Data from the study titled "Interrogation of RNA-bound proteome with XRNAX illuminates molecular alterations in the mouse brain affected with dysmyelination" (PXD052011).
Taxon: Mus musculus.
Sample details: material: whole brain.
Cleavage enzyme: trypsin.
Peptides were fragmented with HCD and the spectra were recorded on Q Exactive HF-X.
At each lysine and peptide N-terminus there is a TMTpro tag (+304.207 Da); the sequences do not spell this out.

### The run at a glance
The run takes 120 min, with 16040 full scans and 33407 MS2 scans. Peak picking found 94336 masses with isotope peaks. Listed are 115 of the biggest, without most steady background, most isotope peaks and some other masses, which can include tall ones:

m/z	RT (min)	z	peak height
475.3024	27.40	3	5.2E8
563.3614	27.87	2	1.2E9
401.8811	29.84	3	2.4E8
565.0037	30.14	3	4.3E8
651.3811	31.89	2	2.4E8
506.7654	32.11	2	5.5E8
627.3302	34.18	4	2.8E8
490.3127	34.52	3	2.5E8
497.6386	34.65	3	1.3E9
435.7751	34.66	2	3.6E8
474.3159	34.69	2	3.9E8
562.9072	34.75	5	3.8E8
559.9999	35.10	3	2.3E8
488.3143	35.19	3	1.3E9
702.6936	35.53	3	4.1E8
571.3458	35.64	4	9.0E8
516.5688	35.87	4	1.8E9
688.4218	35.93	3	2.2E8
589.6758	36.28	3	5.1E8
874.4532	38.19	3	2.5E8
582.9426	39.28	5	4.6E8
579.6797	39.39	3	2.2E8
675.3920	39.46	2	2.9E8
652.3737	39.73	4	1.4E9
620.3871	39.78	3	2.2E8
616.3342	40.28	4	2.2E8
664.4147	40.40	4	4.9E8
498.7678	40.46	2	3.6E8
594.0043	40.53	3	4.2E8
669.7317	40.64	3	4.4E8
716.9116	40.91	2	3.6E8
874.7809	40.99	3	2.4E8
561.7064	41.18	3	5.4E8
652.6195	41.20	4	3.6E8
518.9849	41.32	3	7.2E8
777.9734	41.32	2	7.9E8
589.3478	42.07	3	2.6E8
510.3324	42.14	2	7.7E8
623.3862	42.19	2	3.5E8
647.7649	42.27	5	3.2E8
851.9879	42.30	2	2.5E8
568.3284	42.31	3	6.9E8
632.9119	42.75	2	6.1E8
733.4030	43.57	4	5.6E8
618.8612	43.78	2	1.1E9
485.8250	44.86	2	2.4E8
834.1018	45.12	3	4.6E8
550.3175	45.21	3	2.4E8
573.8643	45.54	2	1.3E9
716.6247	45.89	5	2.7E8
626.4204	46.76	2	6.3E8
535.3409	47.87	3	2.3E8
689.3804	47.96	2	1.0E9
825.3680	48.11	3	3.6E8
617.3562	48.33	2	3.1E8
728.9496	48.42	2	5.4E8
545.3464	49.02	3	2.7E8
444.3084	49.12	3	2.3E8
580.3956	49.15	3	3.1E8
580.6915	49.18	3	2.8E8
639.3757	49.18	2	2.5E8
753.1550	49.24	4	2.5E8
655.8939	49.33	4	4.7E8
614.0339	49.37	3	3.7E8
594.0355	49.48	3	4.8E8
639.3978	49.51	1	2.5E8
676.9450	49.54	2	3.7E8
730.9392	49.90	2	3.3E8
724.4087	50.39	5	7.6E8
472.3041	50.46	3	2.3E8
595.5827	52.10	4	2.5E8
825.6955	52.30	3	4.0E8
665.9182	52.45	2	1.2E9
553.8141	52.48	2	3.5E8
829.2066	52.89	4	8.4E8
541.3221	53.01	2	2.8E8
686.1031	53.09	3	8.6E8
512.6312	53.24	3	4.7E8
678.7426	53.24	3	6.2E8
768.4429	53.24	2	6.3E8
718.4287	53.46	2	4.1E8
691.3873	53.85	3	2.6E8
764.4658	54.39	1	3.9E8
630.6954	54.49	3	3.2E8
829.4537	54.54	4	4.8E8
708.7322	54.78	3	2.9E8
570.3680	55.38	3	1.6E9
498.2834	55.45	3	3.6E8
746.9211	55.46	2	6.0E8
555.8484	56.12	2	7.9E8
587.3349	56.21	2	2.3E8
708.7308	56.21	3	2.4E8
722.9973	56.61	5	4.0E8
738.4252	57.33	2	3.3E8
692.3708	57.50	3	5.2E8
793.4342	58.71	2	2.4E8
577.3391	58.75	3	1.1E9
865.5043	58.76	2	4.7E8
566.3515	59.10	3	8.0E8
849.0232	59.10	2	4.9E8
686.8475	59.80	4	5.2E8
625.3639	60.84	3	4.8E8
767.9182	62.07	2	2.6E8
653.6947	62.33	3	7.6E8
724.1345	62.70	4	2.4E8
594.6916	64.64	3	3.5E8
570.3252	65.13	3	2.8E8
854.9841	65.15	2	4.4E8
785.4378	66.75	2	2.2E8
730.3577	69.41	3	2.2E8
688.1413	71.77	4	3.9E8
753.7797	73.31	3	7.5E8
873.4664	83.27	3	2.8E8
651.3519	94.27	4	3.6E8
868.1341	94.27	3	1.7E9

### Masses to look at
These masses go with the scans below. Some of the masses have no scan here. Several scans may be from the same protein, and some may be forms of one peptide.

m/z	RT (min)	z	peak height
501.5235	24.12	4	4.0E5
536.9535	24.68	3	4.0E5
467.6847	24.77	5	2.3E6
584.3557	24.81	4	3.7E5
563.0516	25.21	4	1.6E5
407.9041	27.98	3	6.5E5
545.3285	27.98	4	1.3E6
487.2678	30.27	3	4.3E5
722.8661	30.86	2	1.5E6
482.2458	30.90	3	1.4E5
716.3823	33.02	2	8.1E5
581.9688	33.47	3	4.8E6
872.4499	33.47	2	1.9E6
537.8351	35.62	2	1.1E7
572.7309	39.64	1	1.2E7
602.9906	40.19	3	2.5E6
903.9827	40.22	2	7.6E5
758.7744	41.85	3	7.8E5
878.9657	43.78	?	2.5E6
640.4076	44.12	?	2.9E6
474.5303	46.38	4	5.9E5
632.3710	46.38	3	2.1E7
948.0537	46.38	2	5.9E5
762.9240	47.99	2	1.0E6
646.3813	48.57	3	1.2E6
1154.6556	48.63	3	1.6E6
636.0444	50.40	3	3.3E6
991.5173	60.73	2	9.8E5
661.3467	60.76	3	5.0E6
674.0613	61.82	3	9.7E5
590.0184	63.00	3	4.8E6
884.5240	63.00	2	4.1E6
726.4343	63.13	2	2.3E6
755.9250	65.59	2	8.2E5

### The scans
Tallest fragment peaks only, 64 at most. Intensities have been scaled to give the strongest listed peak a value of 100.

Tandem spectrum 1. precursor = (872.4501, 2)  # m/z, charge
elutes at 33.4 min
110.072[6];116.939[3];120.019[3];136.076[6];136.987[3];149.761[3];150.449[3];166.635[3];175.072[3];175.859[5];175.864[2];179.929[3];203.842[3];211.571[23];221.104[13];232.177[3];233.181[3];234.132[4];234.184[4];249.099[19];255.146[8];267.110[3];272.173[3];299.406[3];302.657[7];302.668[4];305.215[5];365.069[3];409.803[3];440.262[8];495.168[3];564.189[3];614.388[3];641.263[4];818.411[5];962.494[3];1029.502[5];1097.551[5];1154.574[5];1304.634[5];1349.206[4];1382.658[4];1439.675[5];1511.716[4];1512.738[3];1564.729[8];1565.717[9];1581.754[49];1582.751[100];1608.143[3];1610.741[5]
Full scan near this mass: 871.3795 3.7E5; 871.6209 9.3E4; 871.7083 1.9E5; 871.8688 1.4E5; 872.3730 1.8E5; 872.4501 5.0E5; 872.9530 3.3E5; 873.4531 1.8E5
Fragment annotation: y(2) +PR 272.173; y(4) +PA 440.262; y(12) 1097.551; y(13) +G 1154.574; y(17) 1382.658; b(9) 818.411; b(12) +PGG 1029.502; b(14) +FQ 1304.634; y(2)-NH3 255.146; whole tag 305.215
Possible sequences:
1. GGGGGGGGGPGGFQPAPR (confidence 90%)
From: Transcriptional regulator protein Pur-beta (Purb, O35295)

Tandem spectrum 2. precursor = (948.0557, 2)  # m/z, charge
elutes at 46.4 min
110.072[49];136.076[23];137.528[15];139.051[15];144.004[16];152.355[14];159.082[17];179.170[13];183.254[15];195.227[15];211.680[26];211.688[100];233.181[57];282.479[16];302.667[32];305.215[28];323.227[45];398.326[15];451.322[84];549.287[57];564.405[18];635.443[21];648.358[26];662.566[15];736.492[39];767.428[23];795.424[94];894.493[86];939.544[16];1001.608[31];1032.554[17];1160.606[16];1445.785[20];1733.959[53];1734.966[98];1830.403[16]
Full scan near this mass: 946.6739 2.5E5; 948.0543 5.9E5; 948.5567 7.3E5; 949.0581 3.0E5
Fragment annotation: y(1) +K 451.322; y(2) +I 564.405; y(3) +A 635.443; y(4) +T 736.492; y(6) +HQ 1001.608; b(2) +ED 549.287; b(3) +V 648.358; b(4) +F 795.424; b(5) +V 894.493; a(4) 767.428; precursor-NH3²⁺ 939.544; immonium H 110.072; whole tag 305.215
Possible sequences:
1. EDVFVHQTAIK (confidence 99%)
From: Y-box-binding protein 1 (Ybx1, P62960) (or a close relative)

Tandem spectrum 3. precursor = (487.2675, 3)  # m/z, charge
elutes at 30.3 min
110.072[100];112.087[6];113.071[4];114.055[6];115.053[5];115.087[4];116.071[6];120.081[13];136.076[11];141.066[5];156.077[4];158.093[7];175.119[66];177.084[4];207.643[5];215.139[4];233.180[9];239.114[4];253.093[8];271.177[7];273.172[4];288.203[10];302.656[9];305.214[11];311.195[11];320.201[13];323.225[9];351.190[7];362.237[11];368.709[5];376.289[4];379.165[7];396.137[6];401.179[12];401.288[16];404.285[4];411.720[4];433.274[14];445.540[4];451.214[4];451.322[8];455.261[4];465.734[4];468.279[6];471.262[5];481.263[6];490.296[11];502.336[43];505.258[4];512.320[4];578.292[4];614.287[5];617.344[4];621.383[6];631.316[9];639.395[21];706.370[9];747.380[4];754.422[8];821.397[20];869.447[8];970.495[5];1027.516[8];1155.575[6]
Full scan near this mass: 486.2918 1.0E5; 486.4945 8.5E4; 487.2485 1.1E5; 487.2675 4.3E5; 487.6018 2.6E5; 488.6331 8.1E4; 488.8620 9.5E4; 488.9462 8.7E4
Fragment annotation: y(1) +R 175.119; y(2) +I 288.203; y(3) +L 401.288; y(4) +T 502.336; y(5) +H 639.395; y(5)²⁺ 320.201; y(6) +D 754.422; y(7) +D 869.447; y(8) +T 970.495; y(9) +G 1027.516; b(1) +G 362.237; b(2) +A 433.274; b(3) +G 490.296; b(5) +TD 706.370; b(6) +D 821.397; y(1)-NH3 158.093; y(2)-NH3 271.177; y(5)-H2O 621.383; y(5)-H2O²⁺ 311.195; y(6)-H2O²⁺ 368.709; y(9)-H2O²⁺ 505.258; precursor-H2O³⁺ 481.263; internal TL 215.139; internal HT 239.114; internal DH 253.093; immonium H 110.072; immonium R-NH3 112.087; whole tag 305.214
Possible sequences:
1. GAGTDDHTLIR (confidence 99%)
From: Annexin A5 (Anxa5, P48036)

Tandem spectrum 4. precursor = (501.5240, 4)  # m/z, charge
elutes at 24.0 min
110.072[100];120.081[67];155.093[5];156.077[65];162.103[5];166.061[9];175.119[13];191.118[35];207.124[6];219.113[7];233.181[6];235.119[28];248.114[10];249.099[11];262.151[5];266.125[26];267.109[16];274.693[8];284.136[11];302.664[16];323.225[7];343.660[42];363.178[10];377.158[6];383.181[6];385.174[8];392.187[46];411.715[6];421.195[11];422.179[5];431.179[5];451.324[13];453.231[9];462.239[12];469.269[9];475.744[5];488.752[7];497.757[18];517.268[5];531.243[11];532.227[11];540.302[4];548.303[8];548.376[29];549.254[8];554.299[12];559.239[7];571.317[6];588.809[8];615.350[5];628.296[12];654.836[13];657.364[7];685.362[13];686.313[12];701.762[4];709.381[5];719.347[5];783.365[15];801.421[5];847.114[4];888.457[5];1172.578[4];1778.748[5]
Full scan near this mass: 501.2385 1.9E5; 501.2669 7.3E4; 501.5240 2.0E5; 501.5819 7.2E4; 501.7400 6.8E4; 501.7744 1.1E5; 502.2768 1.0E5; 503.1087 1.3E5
Fragment annotation: y(1) +K 451.324; y(2) +P 548.376; y(2)²⁺ 274.693; b(2) +NE 548.303; b(3) +H 685.362; b(4)²⁺ +H 411.715; b(5)²⁺ +T 462.239; b(6)²⁺ +A 497.757; b(7)²⁺ +L 554.299; b(9)²⁺ +SN 654.836; b(5)-H2O²⁺ 453.231; b(6)-H2O²⁺ 488.752; b(8)-H2O²⁺ 588.809; b(10)-H2O²⁺ 719.347; a(3) 657.364; immonium H 110.072
Possible sequences:
1. NEHHTALSNM(ox)PK (confidence 99%)
From: Leucyl-cystinyl aminopeptidase (Lnpep, Q8C129)

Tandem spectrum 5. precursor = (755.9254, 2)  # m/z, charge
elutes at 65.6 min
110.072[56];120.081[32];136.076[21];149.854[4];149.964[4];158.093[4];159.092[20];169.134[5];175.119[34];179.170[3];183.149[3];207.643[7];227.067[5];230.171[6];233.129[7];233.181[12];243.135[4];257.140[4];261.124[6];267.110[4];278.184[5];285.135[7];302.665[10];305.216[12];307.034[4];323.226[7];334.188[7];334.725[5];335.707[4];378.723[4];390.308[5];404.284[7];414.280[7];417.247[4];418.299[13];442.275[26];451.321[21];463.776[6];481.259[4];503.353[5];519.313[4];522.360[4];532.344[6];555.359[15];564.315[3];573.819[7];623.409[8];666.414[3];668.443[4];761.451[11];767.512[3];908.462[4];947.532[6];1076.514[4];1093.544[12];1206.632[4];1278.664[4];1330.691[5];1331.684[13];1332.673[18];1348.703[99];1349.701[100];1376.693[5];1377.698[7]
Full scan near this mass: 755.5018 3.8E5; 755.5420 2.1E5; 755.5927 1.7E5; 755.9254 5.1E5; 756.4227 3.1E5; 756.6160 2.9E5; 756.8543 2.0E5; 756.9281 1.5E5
Fragment annotation: y(1) +R 175.119; y(3) +LE 417.247; y(4) +F 564.315; y(7) +GTW 908.462; y(9) +NA 1093.544; b(1) +L 418.299; b(2) +N 532.344; b(5) +AGT 761.451; b(6) +W 947.532; y(1)-NH3 158.093; y(9)-NH3 1076.514; a(1) 390.308; immonium F 120.081; immonium W 159.092; whole tag 305.216
Possible sequences:
1. LNAGTWFLER (confidence 99%)
From: Glycerophosphoinositol inositolphosphodiesterase GDPD2 (Gdpd2, Q9ESM6)

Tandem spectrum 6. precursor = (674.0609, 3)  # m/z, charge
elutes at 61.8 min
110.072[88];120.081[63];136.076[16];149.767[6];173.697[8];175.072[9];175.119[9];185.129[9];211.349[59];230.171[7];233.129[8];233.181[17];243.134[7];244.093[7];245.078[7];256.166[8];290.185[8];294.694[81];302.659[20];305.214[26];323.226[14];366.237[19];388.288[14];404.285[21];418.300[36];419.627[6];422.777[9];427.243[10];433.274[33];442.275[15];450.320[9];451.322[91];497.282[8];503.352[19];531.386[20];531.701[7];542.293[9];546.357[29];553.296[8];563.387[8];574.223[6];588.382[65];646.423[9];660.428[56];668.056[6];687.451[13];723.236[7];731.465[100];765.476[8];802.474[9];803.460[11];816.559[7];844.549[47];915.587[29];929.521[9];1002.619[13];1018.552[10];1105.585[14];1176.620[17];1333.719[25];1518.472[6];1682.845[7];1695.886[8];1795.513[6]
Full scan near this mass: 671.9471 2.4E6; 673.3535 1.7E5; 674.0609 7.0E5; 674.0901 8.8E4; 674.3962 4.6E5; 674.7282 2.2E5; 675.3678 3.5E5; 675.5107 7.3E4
Fragment annotation: y(1) +K 451.322; y(2) +H 588.382; y(2)²⁺ 294.694; y(3) +V 687.451; y(4) +D 802.474; y(6) +SE 1018.552; y(7) +S 1105.585; y(7)²⁺ 553.296; y(8) +A 1176.620; b(1) +I 418.300; b(2) +L 531.386; b(3) +E 660.428; b(4) +A 731.465; b(5) +L 844.549; b(6) +A 915.587; b(7) +S 1002.619; b(10) +SED 1333.719; a(5) 816.559; precursor-H2O³⁺ 668.056; internal SS 175.072; internal AL 185.129; internal LE 243.134; internal ED 245.078; internal ALA 256.166; immonium H 110.072; whole tag 305.214
Possible sequences:
1. ILEALASSEDVHK (confidence 99%)
From: Leucyl-cystinyl aminopeptidase (Lnpep, Q8C129)

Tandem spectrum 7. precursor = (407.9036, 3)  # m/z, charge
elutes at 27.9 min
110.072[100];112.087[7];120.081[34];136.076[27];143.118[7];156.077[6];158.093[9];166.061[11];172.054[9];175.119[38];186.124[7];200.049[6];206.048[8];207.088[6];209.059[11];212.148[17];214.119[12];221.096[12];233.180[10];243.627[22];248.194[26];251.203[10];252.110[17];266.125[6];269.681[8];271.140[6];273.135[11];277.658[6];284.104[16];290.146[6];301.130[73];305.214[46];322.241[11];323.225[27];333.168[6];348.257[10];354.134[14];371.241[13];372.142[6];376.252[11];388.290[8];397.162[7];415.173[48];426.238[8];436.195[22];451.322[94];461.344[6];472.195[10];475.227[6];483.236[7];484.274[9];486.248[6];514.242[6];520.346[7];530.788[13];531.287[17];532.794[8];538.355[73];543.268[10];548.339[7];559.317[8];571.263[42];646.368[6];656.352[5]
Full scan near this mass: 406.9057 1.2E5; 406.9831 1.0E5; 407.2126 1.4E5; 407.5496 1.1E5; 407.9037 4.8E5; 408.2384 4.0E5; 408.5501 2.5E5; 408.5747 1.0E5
Fragment annotation: no ion series assigned
Possible sequences: no reliable match

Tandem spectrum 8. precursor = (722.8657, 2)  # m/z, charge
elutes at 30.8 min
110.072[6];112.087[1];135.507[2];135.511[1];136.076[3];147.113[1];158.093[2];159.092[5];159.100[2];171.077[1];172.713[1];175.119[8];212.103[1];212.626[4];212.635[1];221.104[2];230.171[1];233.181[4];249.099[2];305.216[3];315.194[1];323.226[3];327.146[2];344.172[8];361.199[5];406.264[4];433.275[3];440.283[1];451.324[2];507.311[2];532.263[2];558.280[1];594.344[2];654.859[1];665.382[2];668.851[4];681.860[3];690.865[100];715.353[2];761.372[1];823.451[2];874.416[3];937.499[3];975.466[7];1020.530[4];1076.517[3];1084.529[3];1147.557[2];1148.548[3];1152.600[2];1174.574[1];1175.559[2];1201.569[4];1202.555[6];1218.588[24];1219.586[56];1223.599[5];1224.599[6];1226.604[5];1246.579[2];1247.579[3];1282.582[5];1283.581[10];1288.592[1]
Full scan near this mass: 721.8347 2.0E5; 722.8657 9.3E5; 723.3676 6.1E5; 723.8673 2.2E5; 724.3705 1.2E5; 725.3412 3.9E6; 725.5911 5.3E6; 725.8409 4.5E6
Fragment annotation: y(1) +R 175.119; y(2) +W 361.199; b(1) +T 406.264; b(2) +T 507.311; b(3) +S 594.344; b(4) +A 665.382; b(6) +GT 823.451; b(8) +GG 937.499; b(9) +M(ox) 1084.529; y(1)-NH3 158.093; y(2)-NH3 344.172; y(5)-CH4SO 558.280; y(9)-CH4SO 874.416; y(10)-CH4SO 975.466; b(9)-CH4SO 1020.530; precursor-CH4SO²⁺ 690.865; immonium R-NH3 112.087; immonium W 159.092; whole tag 305.216
Possible sequences:
1. TTSAGTGGM(ox)WR (confidence 90%)
From: Protein transport protein Sec61 subunit beta (Sec61b, Q9CQS8)

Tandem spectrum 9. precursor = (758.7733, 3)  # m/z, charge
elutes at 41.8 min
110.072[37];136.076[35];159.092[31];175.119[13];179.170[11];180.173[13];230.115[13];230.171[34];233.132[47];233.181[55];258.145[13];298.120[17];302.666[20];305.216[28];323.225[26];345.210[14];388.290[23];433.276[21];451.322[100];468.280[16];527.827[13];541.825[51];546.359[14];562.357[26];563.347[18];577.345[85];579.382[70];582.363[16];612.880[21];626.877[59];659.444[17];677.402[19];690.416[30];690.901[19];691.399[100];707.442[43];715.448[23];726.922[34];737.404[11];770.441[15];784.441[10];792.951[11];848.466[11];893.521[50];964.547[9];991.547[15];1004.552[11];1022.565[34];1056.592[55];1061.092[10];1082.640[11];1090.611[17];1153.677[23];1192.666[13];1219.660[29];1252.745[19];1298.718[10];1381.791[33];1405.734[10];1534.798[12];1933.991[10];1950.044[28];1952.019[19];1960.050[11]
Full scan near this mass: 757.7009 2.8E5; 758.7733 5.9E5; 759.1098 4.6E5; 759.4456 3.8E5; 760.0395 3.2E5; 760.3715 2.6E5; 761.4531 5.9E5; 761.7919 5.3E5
Fragment annotation: y(1) +K 451.322; y(2) +Q 579.382; y(3) +Q 707.442; y(4) +W 893.521; y(5) +E 1022.565; y(7) +AV 1192.666; b(4) 1082.640; b(4)²⁺ 541.825; b(5) +A 1153.677; b(5)²⁺ 577.345; b(6) +V 1252.745; b(6)²⁺ 626.877; b(7) +E 1381.791; b(7)²⁺ 691.399; b(8)²⁺ +W 784.441; b(9)²⁺ +Q 848.466; y(2)-NH3 562.357; y(3)-NH3 690.416; y(5)-H2O 1004.552; immonium W 159.092; whole tag 305.216
Possible sequences:
1. KESEAVEWQQK (confidence 99%)
From: Moesin (Msn, P26041)

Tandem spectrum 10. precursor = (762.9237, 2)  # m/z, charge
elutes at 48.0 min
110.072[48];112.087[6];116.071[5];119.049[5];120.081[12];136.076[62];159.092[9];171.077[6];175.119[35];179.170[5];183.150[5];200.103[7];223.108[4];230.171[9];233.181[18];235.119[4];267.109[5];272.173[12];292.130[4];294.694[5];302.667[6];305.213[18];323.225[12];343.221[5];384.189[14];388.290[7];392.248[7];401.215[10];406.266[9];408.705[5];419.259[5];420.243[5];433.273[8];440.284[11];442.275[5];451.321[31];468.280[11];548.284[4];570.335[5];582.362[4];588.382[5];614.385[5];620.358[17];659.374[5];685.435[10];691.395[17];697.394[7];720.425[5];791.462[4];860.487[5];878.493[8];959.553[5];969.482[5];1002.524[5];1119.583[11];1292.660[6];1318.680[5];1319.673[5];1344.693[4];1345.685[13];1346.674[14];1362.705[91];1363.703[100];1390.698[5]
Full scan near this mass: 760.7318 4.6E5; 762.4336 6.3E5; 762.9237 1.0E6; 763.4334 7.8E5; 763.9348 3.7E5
Fragment annotation: y(1) +R 175.119; y(3) +PE 401.215; y(4) +F 548.284; y(10) 1119.583; b(1) +T 406.266; b(4) +TNV 720.425; b(5) +A 791.462; b(6) +S 878.493; y(3)-NH3 384.189; b(6)-H2O 860.487; b(7)-H2O 959.553; immonium R-NH3 112.087; immonium F 120.081; whole tag 305.213
Possible sequences:
1. TTNVASVFPER (confidence 99%)
From: Glycerophosphoinositol inositolphosphodiesterase GDPD2 (Gdpd2, Q9ESM6)

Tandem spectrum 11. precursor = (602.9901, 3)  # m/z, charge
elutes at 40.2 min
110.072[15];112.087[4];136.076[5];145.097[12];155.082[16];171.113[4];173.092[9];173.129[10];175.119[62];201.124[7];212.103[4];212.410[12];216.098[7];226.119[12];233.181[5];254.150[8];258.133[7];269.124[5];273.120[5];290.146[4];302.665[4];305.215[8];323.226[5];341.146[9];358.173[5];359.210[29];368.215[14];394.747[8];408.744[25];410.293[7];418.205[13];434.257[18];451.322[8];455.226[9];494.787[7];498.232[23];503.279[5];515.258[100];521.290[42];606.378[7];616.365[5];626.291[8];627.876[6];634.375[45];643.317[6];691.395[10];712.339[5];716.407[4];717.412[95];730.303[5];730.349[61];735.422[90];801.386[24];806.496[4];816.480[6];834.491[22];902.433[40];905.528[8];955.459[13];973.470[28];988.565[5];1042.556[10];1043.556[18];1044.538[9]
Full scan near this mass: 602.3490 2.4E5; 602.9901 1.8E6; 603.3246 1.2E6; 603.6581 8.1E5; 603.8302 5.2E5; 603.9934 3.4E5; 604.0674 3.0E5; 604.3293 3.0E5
Fragment annotation: y(1) +R 175.119; y(2) +D 290.146; y(4) +GA 418.205; y(5) +P 515.258; y(5)²⁺ 258.133; y(6) +Q 643.317; y(7) +S 730.349; y(8) +A 801.386; y(9) +T 902.433; y(10) +A 973.470; b(1) +E 434.257; b(2) +S 521.290; b(3) +L 634.375; b(4) +T 735.422; b(5) +V 834.491; b(6) +A 905.528; y(2)-NH3 273.120; y(5)-NH3 498.232; y(6)-NH3 626.291; y(7)-H2O 712.339; y(10)-H2O 955.459; b(2)-H2O 503.279; b(3)-H2O 616.365; b(4)-H2O 717.412; b(5)-H2O 816.480; b(7)-H2O 988.565; a(3) 606.378; a(5) 806.496; internal AT-CO 145.097; internal PG 155.082; internal VA 171.113; internal AT 173.092; internal SL-CO 173.129; internal SL 201.124; internal SQ 216.098; internal QP 226.119; internal PGAD 341.146; immonium R-NH3 112.087; whole tag 305.215
Possible sequences:
1. ESLTVATASQPGADR (confidence 99%)
From: E3 ubiquitin-protein ligase RBBP6 (Rbbp6, P97868)

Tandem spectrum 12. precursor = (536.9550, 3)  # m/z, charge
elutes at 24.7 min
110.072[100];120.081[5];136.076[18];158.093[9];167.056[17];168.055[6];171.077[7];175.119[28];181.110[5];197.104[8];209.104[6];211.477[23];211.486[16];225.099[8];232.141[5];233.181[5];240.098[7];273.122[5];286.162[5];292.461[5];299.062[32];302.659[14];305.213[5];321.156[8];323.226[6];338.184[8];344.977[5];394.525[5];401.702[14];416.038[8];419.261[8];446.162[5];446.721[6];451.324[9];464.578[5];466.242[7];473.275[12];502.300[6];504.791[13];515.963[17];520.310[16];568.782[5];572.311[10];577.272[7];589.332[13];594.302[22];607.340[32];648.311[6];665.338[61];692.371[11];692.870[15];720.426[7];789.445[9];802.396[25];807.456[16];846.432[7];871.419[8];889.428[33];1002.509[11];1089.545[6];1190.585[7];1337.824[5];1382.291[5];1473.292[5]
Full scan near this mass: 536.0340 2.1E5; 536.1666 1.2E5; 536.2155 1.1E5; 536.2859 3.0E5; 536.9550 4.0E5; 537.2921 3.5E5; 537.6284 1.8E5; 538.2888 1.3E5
Fragment annotation: y(1) +R 175.119; y(2) +Y 338.184; y(3) +Q 466.242; y(4) +Q 594.302; y(5) +A 665.338; y(6) +H 802.396; y(6)²⁺ 401.702; y(7) +S 889.428; y(8) +L 1002.509; y(9) +S 1089.545; y(10) +T 1190.585; b(1) +N 419.261; b(2) +T 520.310; b(3) +S 607.340; b(4) +L 720.426; b(5) +S 807.456; b(8)²⁺ +HAQ 572.311; y(1)-NH3 158.093; y(2)-NH3 321.156; y(4)-NH3 577.272; y(5)-NH3 648.311; y(7)-H2O 871.419; b(2)-H2O 502.300; b(3)-H2O 589.332; b(5)-H2O 789.445; internal HA-CO 181.110; internal SH-CO 197.104; internal HA 209.104; internal SH 225.099; immonium H 110.072; immonium Y 136.076; whole tag 305.213
Possible sequences:
1. NTSLSHAQQYR (confidence 99%)
From: Battenin (Cln3, Q61124)

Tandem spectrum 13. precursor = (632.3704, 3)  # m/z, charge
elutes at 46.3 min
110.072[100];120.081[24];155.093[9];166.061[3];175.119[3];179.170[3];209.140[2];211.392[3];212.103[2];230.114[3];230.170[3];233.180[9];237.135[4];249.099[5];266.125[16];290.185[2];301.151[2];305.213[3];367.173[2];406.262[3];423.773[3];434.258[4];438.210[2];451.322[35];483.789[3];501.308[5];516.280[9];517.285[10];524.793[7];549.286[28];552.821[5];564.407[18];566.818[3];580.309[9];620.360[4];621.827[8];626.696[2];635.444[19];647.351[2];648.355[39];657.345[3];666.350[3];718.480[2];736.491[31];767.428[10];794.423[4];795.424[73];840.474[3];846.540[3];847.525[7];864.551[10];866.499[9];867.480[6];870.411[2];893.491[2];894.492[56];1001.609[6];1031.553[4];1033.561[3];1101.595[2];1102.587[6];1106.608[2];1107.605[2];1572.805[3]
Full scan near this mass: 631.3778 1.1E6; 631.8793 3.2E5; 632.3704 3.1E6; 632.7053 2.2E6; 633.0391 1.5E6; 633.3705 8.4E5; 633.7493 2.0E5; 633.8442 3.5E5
Same neutral mass as scan 2, at another charge and at about the same time. Shared peaks include scan 2's b(3), b(4), b(5), y(1), y(2), y(3), y(4) and y(6).
Fragment annotation: y(1) +K 451.322; y(2) +I 564.407; y(3) +A 635.444; y(4) +T 736.491; y(5) +Q 864.551; y(6) +H 1001.609; y(6)²⁺ 501.308; b(1) +E 434.258; b(2) +D 549.286; b(3) +V 648.355; b(4) +F 795.424; b(5) +V 894.492; b(6) +H 1031.553; b(6)²⁺ 516.280; b(7)²⁺ +Q 580.309; b(9)²⁺ +TA 666.350; y(4)-H2O 718.480; y(5)-H2O 846.540; y(5)-NH3 847.525; y(5)-H2O²⁺ 423.773; b(8)-H2O²⁺ 621.827; b(9)-H2O²⁺ 657.345; a(1) 406.262; a(3) 620.360; a(4) 767.428; a(5) 866.499; precursor-NH3³⁺ 626.696; internal VH-CO 209.140; internal QT-H2O 212.103; internal QT 230.114; internal VH 237.135; internal HQ 266.125; internal QTA 301.151; internal HQT 367.173; internal HQTA 438.210; immonium H 110.072; immonium F 120.081; whole tag 305.213
Possible sequences:
1. EDVFVHQTAIK (confidence 99%)
From: Y-box-binding protein 1 (Ybx1, P62960) (or a close relative)

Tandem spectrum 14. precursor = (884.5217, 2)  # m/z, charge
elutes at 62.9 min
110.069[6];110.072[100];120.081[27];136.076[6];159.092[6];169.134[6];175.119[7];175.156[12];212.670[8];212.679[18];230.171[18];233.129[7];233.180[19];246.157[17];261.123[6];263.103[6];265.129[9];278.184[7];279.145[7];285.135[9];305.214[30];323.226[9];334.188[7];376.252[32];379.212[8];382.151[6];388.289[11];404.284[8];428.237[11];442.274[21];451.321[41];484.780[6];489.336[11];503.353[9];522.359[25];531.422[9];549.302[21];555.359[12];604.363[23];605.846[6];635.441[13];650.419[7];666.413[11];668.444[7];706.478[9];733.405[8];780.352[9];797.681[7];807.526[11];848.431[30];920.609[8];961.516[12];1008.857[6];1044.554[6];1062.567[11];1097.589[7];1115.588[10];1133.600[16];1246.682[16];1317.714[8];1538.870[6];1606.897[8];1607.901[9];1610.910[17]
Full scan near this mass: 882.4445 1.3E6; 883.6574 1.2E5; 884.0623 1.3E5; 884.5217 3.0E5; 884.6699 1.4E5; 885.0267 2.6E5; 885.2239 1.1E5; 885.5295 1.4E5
Fragment annotation: y(1) +K 451.321; y(2) +A 522.359; y(3) +L 635.441; y(4) +A 706.478; y(5) +T 807.526; y(6) +L 920.609; b(1) +A 376.252; b(2) +I 489.336; b(3) +D 604.363; b(4) +E 733.405; b(5) +D 848.431; b(6) +L 961.516; b(7) +T 1062.567; b(8) +A 1133.600; b(9) +L 1246.682; b(10) +A 1317.714; b(7)-H2O 1044.554; b(8)-H2O 1115.588; whole tag 305.214
Possible sequences:
1. AIDEDLTALAK (confidence 99%)
From: a variant or close relative of Traf2 and NCK-interacting protein kinase (Tnik, P83510)

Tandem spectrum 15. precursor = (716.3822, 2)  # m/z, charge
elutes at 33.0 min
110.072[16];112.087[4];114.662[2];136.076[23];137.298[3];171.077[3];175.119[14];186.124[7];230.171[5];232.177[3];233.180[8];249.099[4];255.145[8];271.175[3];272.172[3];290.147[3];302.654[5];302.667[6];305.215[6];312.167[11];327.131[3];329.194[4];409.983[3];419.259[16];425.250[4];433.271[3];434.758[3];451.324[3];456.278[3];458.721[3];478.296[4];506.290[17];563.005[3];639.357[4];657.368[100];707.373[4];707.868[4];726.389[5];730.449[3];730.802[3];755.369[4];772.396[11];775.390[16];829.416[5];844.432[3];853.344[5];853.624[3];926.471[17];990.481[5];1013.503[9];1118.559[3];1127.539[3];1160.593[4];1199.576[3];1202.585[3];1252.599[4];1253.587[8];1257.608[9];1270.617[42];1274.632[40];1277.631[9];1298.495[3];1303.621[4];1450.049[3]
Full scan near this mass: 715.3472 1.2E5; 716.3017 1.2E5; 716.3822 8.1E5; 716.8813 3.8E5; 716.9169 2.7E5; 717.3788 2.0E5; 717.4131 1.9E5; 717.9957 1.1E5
Fragment annotation: y(1) +R 175.119; y(2) +P 272.172; y(3) +G 329.194; y(7) 657.368; y(8) +N(deam) 772.396; y(9) +G 829.416; y(10) +P 926.471; y(11) +S 1013.503; b(1) +N 419.259; b(2) +S 506.290; b(5) +PGN(deam) 775.390; b(8) +GSA 990.481; b(10) +LG 1160.593; y(2)-NH3 255.145; y(3)-NH3 312.167; y(4)-NH3 425.250; y(7)-H2O 639.357; y(8)-NH3 755.369; a(2) 478.296; precursor-H2O²⁺ 707.373; precursor-NH3²⁺ 707.868; internal PGN(deam)G 327.131; immonium R-NH3 112.087; whole tag 305.215
Possible sequences:
1. NSPGN(deam)GSALGPR (confidence 99%)
From: Traf2 and NCK-interacting protein kinase (Tnik, P83510)

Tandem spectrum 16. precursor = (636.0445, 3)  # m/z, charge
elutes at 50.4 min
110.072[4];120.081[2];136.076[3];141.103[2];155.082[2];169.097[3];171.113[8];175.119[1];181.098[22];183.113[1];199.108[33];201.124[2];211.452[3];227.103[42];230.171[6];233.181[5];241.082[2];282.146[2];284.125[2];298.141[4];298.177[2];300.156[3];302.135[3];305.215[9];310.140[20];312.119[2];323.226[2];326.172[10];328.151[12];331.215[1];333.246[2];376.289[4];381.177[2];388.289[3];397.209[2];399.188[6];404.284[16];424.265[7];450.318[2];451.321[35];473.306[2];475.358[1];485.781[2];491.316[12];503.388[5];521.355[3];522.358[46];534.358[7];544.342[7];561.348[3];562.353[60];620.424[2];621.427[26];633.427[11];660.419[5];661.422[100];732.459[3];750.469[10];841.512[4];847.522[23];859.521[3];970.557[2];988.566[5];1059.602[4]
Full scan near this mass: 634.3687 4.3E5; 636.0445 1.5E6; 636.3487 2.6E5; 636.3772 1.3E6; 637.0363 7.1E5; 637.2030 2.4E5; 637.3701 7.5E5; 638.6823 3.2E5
Fragment annotation: y(1) +K 451.321; y(2) +A 522.358; y(3) +V 621.427; y(4) +E 750.469; y(5) +P 847.522; y(5)²⁺ 424.265; b(1) +V 404.284; b(2) +S 491.316; b(3) +A 562.353; b(4) +V 661.422; b(6) +PT 859.521; b(7) +E 988.566; b(8) +A 1059.602; y(4)-H2O 732.459; b(2)-H2O 473.306; b(3)-H2O 544.342; b(6)-H2O 841.512; b(7)-H2O 970.557; a(1) 376.289; a(3) 534.358; a(4) 633.427; internal AP-CO 141.103; internal AP 169.097; internal AV 171.113; internal PT-H2O 181.098; internal PT 199.108; internal PE 227.103; internal EVA-H2O 282.146; internal TEA-H2O 284.125; internal EAP 298.141; internal VPT 298.177; internal EVA 300.156; internal TEA 302.135; internal PTE-H2O 310.140; internal PEV 326.172; internal PTE 328.151; internal APEV 397.209; internal PTEA 399.188; whole tag 305.215
Possible sequences:
1. VSAVPTEAPEVAK (confidence 99%)
From: Protein unc-13 homolog A (Unc13a, Q4KUS2)

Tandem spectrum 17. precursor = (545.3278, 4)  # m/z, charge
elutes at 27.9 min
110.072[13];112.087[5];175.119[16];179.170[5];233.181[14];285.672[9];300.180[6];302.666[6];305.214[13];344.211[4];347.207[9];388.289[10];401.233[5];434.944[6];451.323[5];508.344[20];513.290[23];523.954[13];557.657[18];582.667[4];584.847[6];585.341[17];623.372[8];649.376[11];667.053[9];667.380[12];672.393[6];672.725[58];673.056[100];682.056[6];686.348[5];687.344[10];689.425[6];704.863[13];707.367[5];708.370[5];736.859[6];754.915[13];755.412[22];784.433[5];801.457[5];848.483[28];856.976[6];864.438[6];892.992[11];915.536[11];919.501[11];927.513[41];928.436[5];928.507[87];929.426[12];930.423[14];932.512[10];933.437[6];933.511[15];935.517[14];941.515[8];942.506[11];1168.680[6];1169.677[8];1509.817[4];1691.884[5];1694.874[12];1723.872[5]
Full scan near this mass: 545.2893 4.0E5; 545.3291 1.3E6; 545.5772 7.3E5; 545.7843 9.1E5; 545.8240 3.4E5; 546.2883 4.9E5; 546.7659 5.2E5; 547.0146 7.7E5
Fragment annotation: y(1) +K 451.323; y(2) +G 508.344; y(3) +D 623.372; y(5) +PQ 848.483; y(7)²⁺ +PK 689.425; b(3)²⁺ +RPE 344.211; b(4) +N 801.457; b(4)²⁺ 401.233; b(9)³⁺ 557.657; b(4)-NH3 784.433; immonium R-NH3 112.087; whole tag 305.214
Possible sequences:
1. RPENPKPQDGK (confidence 90%)
From: Y-box-binding protein 1 (Ybx1, P62960)

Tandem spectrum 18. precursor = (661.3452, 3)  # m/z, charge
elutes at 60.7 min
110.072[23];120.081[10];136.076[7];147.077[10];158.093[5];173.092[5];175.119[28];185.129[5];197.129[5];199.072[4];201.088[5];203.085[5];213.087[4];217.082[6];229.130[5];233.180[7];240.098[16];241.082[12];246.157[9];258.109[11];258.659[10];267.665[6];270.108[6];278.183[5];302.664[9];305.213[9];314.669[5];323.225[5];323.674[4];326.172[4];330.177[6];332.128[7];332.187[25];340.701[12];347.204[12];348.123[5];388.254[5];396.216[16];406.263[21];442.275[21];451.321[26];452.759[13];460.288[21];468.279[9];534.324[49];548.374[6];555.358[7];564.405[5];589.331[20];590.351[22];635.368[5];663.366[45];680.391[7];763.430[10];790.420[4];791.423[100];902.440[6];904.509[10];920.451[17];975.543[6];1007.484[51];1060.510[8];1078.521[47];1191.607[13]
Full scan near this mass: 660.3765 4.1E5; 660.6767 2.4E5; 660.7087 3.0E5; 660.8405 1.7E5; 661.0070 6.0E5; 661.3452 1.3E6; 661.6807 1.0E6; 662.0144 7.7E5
Fragment annotation: y(1) +R 175.119; y(2) +A 246.157; y(3) +T 347.204; y(4) +L 460.288; y(5) +E 589.331; y(8) +EMA 920.451; y(9) +S 1007.484; y(10) +A 1078.521; b(1) +T 406.263; b(2) +Q 534.324; b(3) +E 663.366; b(4) +Q 791.423; b(5) +L 904.509; b(6) +A 975.543; y(1)-NH3 158.093; y(2)-NH3 229.130; y(3)-NH3 330.177; y(4)-H2O 442.275; y(8)-H2O 902.440; y(10)-H2O 1060.510; a(3) 635.368; a(4) 763.430; internal TA 173.092; internal LA 185.129; internal SE-H2O 199.072; internal AE 201.088; internal MA 203.085; internal SE 217.082; internal QE-H2O 240.098; internal QE 258.109; internal EMA 332.128; internal SEM 348.123; whole tag 305.213
Possible sequences:
1. TQEQLASEMAELTAR (confidence 98%)
From: Moesin (Msn, P26041)

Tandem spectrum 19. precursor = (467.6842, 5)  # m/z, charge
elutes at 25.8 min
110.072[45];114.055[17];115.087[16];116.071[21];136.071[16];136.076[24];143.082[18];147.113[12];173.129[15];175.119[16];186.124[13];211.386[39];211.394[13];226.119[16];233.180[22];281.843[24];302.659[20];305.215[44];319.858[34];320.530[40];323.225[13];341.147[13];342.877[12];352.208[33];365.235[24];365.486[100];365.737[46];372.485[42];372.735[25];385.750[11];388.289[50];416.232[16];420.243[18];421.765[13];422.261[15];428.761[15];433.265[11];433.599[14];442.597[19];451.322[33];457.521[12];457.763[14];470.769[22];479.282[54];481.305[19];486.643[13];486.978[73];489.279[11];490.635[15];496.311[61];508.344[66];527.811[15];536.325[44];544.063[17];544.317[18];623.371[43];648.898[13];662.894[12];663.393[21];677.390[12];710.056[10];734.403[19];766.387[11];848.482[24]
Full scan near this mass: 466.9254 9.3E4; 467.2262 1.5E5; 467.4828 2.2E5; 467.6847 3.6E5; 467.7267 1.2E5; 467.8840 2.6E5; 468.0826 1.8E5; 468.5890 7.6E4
Relative to scan 17, the neutral mass is about 156.10 Da heavier. Shared peaks include that scan's y(1), y(2), y(3) and y(5). Moved by the same mass, divided by the ion's charge: scan 17's b(3)²⁺ to 422.261 (b(4)²⁺ here), b(4)²⁺ to 479.282 (b(5)²⁺ here).
Fragment annotation: y(1) +K 451.322; y(2) +G 508.344; y(3) +D 623.371; y(5) +PQ 848.482; b(4)²⁺ 422.261; b(4)³⁺ 281.843; b(5)²⁺ +N 479.282; b(5)³⁺ 319.858; b(6)²⁺ +P 527.811; b(6)³⁺ 352.208; b(7)³⁺ +K 496.311; y(4)-NH3 734.403; y(5)-NH3²⁺ 416.232; b(5)-NH3²⁺ 470.769; internal PEN 341.147; whole tag 305.215
Possible sequences:
1. RRPENPKPQDGK (confidence 99%)
From: Y-box-binding protein 1 (Ybx1, P62960)

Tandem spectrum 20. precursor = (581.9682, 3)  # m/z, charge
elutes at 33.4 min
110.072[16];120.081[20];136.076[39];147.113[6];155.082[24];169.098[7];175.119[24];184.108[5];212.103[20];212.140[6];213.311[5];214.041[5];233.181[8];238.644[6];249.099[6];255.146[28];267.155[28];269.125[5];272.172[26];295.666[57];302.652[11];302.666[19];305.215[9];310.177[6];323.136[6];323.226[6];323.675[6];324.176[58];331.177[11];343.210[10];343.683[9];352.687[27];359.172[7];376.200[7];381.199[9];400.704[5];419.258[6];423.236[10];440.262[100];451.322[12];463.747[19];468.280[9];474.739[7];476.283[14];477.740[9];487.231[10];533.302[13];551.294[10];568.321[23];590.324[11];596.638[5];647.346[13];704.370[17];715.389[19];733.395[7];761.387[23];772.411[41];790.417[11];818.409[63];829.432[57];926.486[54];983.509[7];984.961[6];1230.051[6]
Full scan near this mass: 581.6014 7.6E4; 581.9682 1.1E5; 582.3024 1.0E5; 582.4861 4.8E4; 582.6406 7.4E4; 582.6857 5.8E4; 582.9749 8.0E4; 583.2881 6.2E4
Same neutral mass as scan 1, at another charge and at about the same time. Recurring here: scan 1's b(9), y(2) and y(4).
Fragment annotation: y(1) +R 175.119; y(2) +P 272.172; y(3) +A 343.210; y(4) +P 440.262; y(5) +Q 568.321; y(6) +F 715.389; y(7) +G 772.411; y(8) +G 829.432; y(9) +P 926.486; y(9)²⁺ 463.747; y(10) +G 983.509; b(2) +GG 419.258; b(3) +G 476.283; b(4) +G 533.302; b(5) +G 590.324; b(6) +G 647.346; b(7) +G 704.370; b(8) +G 761.387; b(9) +G 818.409; y(2)-NH3 255.146; y(4)-NH3 423.236; y(5)-NH3 551.294; a(8) 733.395; a(9) 790.417; internal GP 155.082; internal PA 169.098; internal GGP 212.103; internal GGGP 269.125; internal PGGF 359.172; internal PGGFQ 487.231; immonium F 120.081; whole tag 305.215
Possible sequences:
1. GGGGGGGGGPGGFQPAPR (confidence 99%)
From: Transcriptional regulator protein Pur-beta (Purb, O35295)

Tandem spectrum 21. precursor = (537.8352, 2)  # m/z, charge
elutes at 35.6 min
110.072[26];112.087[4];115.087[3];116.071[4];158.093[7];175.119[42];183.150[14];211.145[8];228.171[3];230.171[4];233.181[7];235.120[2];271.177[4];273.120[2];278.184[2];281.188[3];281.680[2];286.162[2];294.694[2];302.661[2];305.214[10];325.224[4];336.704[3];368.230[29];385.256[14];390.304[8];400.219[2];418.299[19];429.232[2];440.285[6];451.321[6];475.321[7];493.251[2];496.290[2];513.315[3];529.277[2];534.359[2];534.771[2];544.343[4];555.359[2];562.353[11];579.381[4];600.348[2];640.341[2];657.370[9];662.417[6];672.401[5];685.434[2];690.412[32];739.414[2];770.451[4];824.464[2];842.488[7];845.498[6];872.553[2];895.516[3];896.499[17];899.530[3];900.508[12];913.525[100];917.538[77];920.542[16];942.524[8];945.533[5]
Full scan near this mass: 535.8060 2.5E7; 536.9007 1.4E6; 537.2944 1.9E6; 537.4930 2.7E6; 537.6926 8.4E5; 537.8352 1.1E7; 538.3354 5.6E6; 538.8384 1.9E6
Fragment annotation: y(1) +R 175.119; y(3) +PI 385.256; y(4) +Q 513.315; y(5) +S 600.348; y(6) +G 657.370; b(1) +L 418.299; b(2) +G 475.321; b(3) +S 562.353; b(4) +Q 690.412; y(1)-NH3 158.093; y(2)-NH3 271.177; y(3)-NH3 368.230; y(4)-NH3 496.290; y(6)-NH3 640.341; b(3)-H2O 544.343; b(4)-H2O 672.401; a(1) 390.304; a(3) 534.359; a(4) 662.417; internal GSQ 273.120; immonium R-NH3 112.087; whole tag 305.214
Possible sequences:
1. LGSQPIR (confidence 99%)
From: Traf2 and NCK-interacting protein kinase (Tnik, P83510)

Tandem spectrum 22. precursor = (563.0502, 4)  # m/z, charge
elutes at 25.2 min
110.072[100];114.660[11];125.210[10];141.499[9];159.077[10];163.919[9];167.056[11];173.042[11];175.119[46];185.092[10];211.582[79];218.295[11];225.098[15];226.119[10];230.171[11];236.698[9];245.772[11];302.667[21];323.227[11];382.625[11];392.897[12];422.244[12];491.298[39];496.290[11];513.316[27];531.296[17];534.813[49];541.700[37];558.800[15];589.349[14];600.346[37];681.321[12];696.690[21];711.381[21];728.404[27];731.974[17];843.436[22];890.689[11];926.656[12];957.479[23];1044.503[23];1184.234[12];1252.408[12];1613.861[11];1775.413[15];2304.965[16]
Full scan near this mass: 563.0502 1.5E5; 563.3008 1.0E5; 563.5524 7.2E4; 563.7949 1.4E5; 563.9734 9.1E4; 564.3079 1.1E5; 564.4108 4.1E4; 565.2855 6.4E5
Fragment annotation: y(1) +R 175.119; y(4) +PQI 513.316; y(5) +S 600.346; y(6) +Q 728.404; y(7) +D 843.436; y(8) +N 957.479; y(9) +S 1044.503; b(3)²⁺ +KED 491.298; b(4)²⁺ +S 534.813; y(4)-NH3 496.290; y(6)-NH3 711.381; precursor-NH3⁴⁺ 558.800; internal SP 185.092; internal SH 225.098; internal PQ 226.119; immonium H 110.072
Possible sequences:
1. KEDSHSNDQSPQIR (confidence 99%)
From: Echinoderm microtubule-associated protein-like 4 (Eml4, Q3UMY5)

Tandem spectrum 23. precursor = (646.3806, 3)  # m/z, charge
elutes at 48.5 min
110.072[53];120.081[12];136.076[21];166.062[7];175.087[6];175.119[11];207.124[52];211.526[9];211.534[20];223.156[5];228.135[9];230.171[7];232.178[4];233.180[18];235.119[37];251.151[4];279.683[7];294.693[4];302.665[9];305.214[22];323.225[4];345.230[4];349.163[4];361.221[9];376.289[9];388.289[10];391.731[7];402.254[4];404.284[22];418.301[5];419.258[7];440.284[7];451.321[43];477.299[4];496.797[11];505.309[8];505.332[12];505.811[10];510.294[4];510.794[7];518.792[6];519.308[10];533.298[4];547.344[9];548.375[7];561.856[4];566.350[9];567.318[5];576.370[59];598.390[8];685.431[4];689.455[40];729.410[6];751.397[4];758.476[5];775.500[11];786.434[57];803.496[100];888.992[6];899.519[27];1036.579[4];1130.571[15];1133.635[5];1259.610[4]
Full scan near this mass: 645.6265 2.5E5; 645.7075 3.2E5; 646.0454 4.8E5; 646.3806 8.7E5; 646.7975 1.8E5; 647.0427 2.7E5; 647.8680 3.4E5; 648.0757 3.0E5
Fragment annotation: no ion series assigned
Possible sequences: not identified

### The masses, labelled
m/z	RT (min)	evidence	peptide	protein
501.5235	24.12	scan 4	NEHHTALSNM(ox)PK	Lnpep
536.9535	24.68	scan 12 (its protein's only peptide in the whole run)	NTSLSHAQQYR	Cln3 (rests on one peptide)
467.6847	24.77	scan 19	RRPENPKPQDGK	Ybx1
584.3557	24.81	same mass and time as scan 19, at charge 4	RRPENPKPQDGK	Ybx1
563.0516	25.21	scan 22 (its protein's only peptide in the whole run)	KEDSHSNDQSPQIR	Eml4 (rests on one peptide)
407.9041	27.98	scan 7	not assigned	-
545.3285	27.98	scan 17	RPENPKPQDGK	Ybx1
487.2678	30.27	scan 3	GAGTDDHTLIR	Anxa5
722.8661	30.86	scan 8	TTSAGTGGM(ox)WR	Sec61b
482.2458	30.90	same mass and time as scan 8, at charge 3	TTSAGTGGM(ox)WR	Sec61b
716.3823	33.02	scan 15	NSPGN(deam)GSALGPR	Tnik
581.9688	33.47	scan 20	GGGGGGGGGPGGFQPAPR	Purb
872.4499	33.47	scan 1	GGGGGGGGGPGGFQPAPR	Purb
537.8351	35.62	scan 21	LGSQPIR	Tnik
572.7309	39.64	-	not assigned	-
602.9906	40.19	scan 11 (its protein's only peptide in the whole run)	ESLTVATASQPGADR	Rbbp6 (rests on one peptide)
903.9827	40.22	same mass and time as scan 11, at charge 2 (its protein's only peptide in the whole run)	ESLTVATASQPGADR	Rbbp6 (rests on one peptide)
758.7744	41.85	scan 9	KESEAVEWQQK	Msn
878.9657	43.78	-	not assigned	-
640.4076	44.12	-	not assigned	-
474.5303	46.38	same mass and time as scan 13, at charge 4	EDVFVHQTAIK	Ybx1 (or a close relative)
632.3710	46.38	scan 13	EDVFVHQTAIK	Ybx1 (or a close relative)
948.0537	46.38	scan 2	EDVFVHQTAIK	Ybx1 (or a close relative)
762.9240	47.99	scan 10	TTNVASVFPER	Gdpd2
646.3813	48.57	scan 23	not assigned	-
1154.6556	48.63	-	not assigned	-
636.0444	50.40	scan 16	VSAVPTEAPEVAK	Unc13a
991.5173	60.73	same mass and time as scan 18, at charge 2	TQEQLASEMAELTAR	Msn
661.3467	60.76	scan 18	TQEQLASEMAELTAR	Msn
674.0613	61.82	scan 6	ILEALASSEDVHK	Lnpep
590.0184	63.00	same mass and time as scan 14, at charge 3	AIDEDLTALAK	a variant or close relative of Tnik
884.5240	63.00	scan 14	AIDEDLTALAK	a variant or close relative of Tnik
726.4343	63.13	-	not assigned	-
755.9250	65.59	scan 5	LNAGTWFLER	Gdpd2

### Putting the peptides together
- Scans 2, 13, 17 and 19: 3 peptides of Y-box-binding protein 1 (Ybx1, P62960). These scans cover residues 80-90 and 288-299 of its 322 residues. 1 of the peptides could also come from a close relative.
- Scans 4 and 6: 2 peptides of Leucyl-cystinyl aminopeptidase (Lnpep, Q8C129). These scans cover residues 322-333 and 893-905 of its 1025 residues.
- Scans 5 and 10: 2 peptides of Glycerophosphoinositol inositolphosphodiesterase GDPD2 (Gdpd2, Q9ESM6). These scans cover residues 279-289 and 305-314 of its 539 residues.
- Scans 9 and 18: 2 peptides of Moesin (Msn, P26041). These scans cover residues 413-427 and 438-448 of its 577 residues.
- Scans 14, 15 and 21: 3 peptides of Traf2 and NCK-interacting protein kinase (Tnik, P83510) or of its close relatives.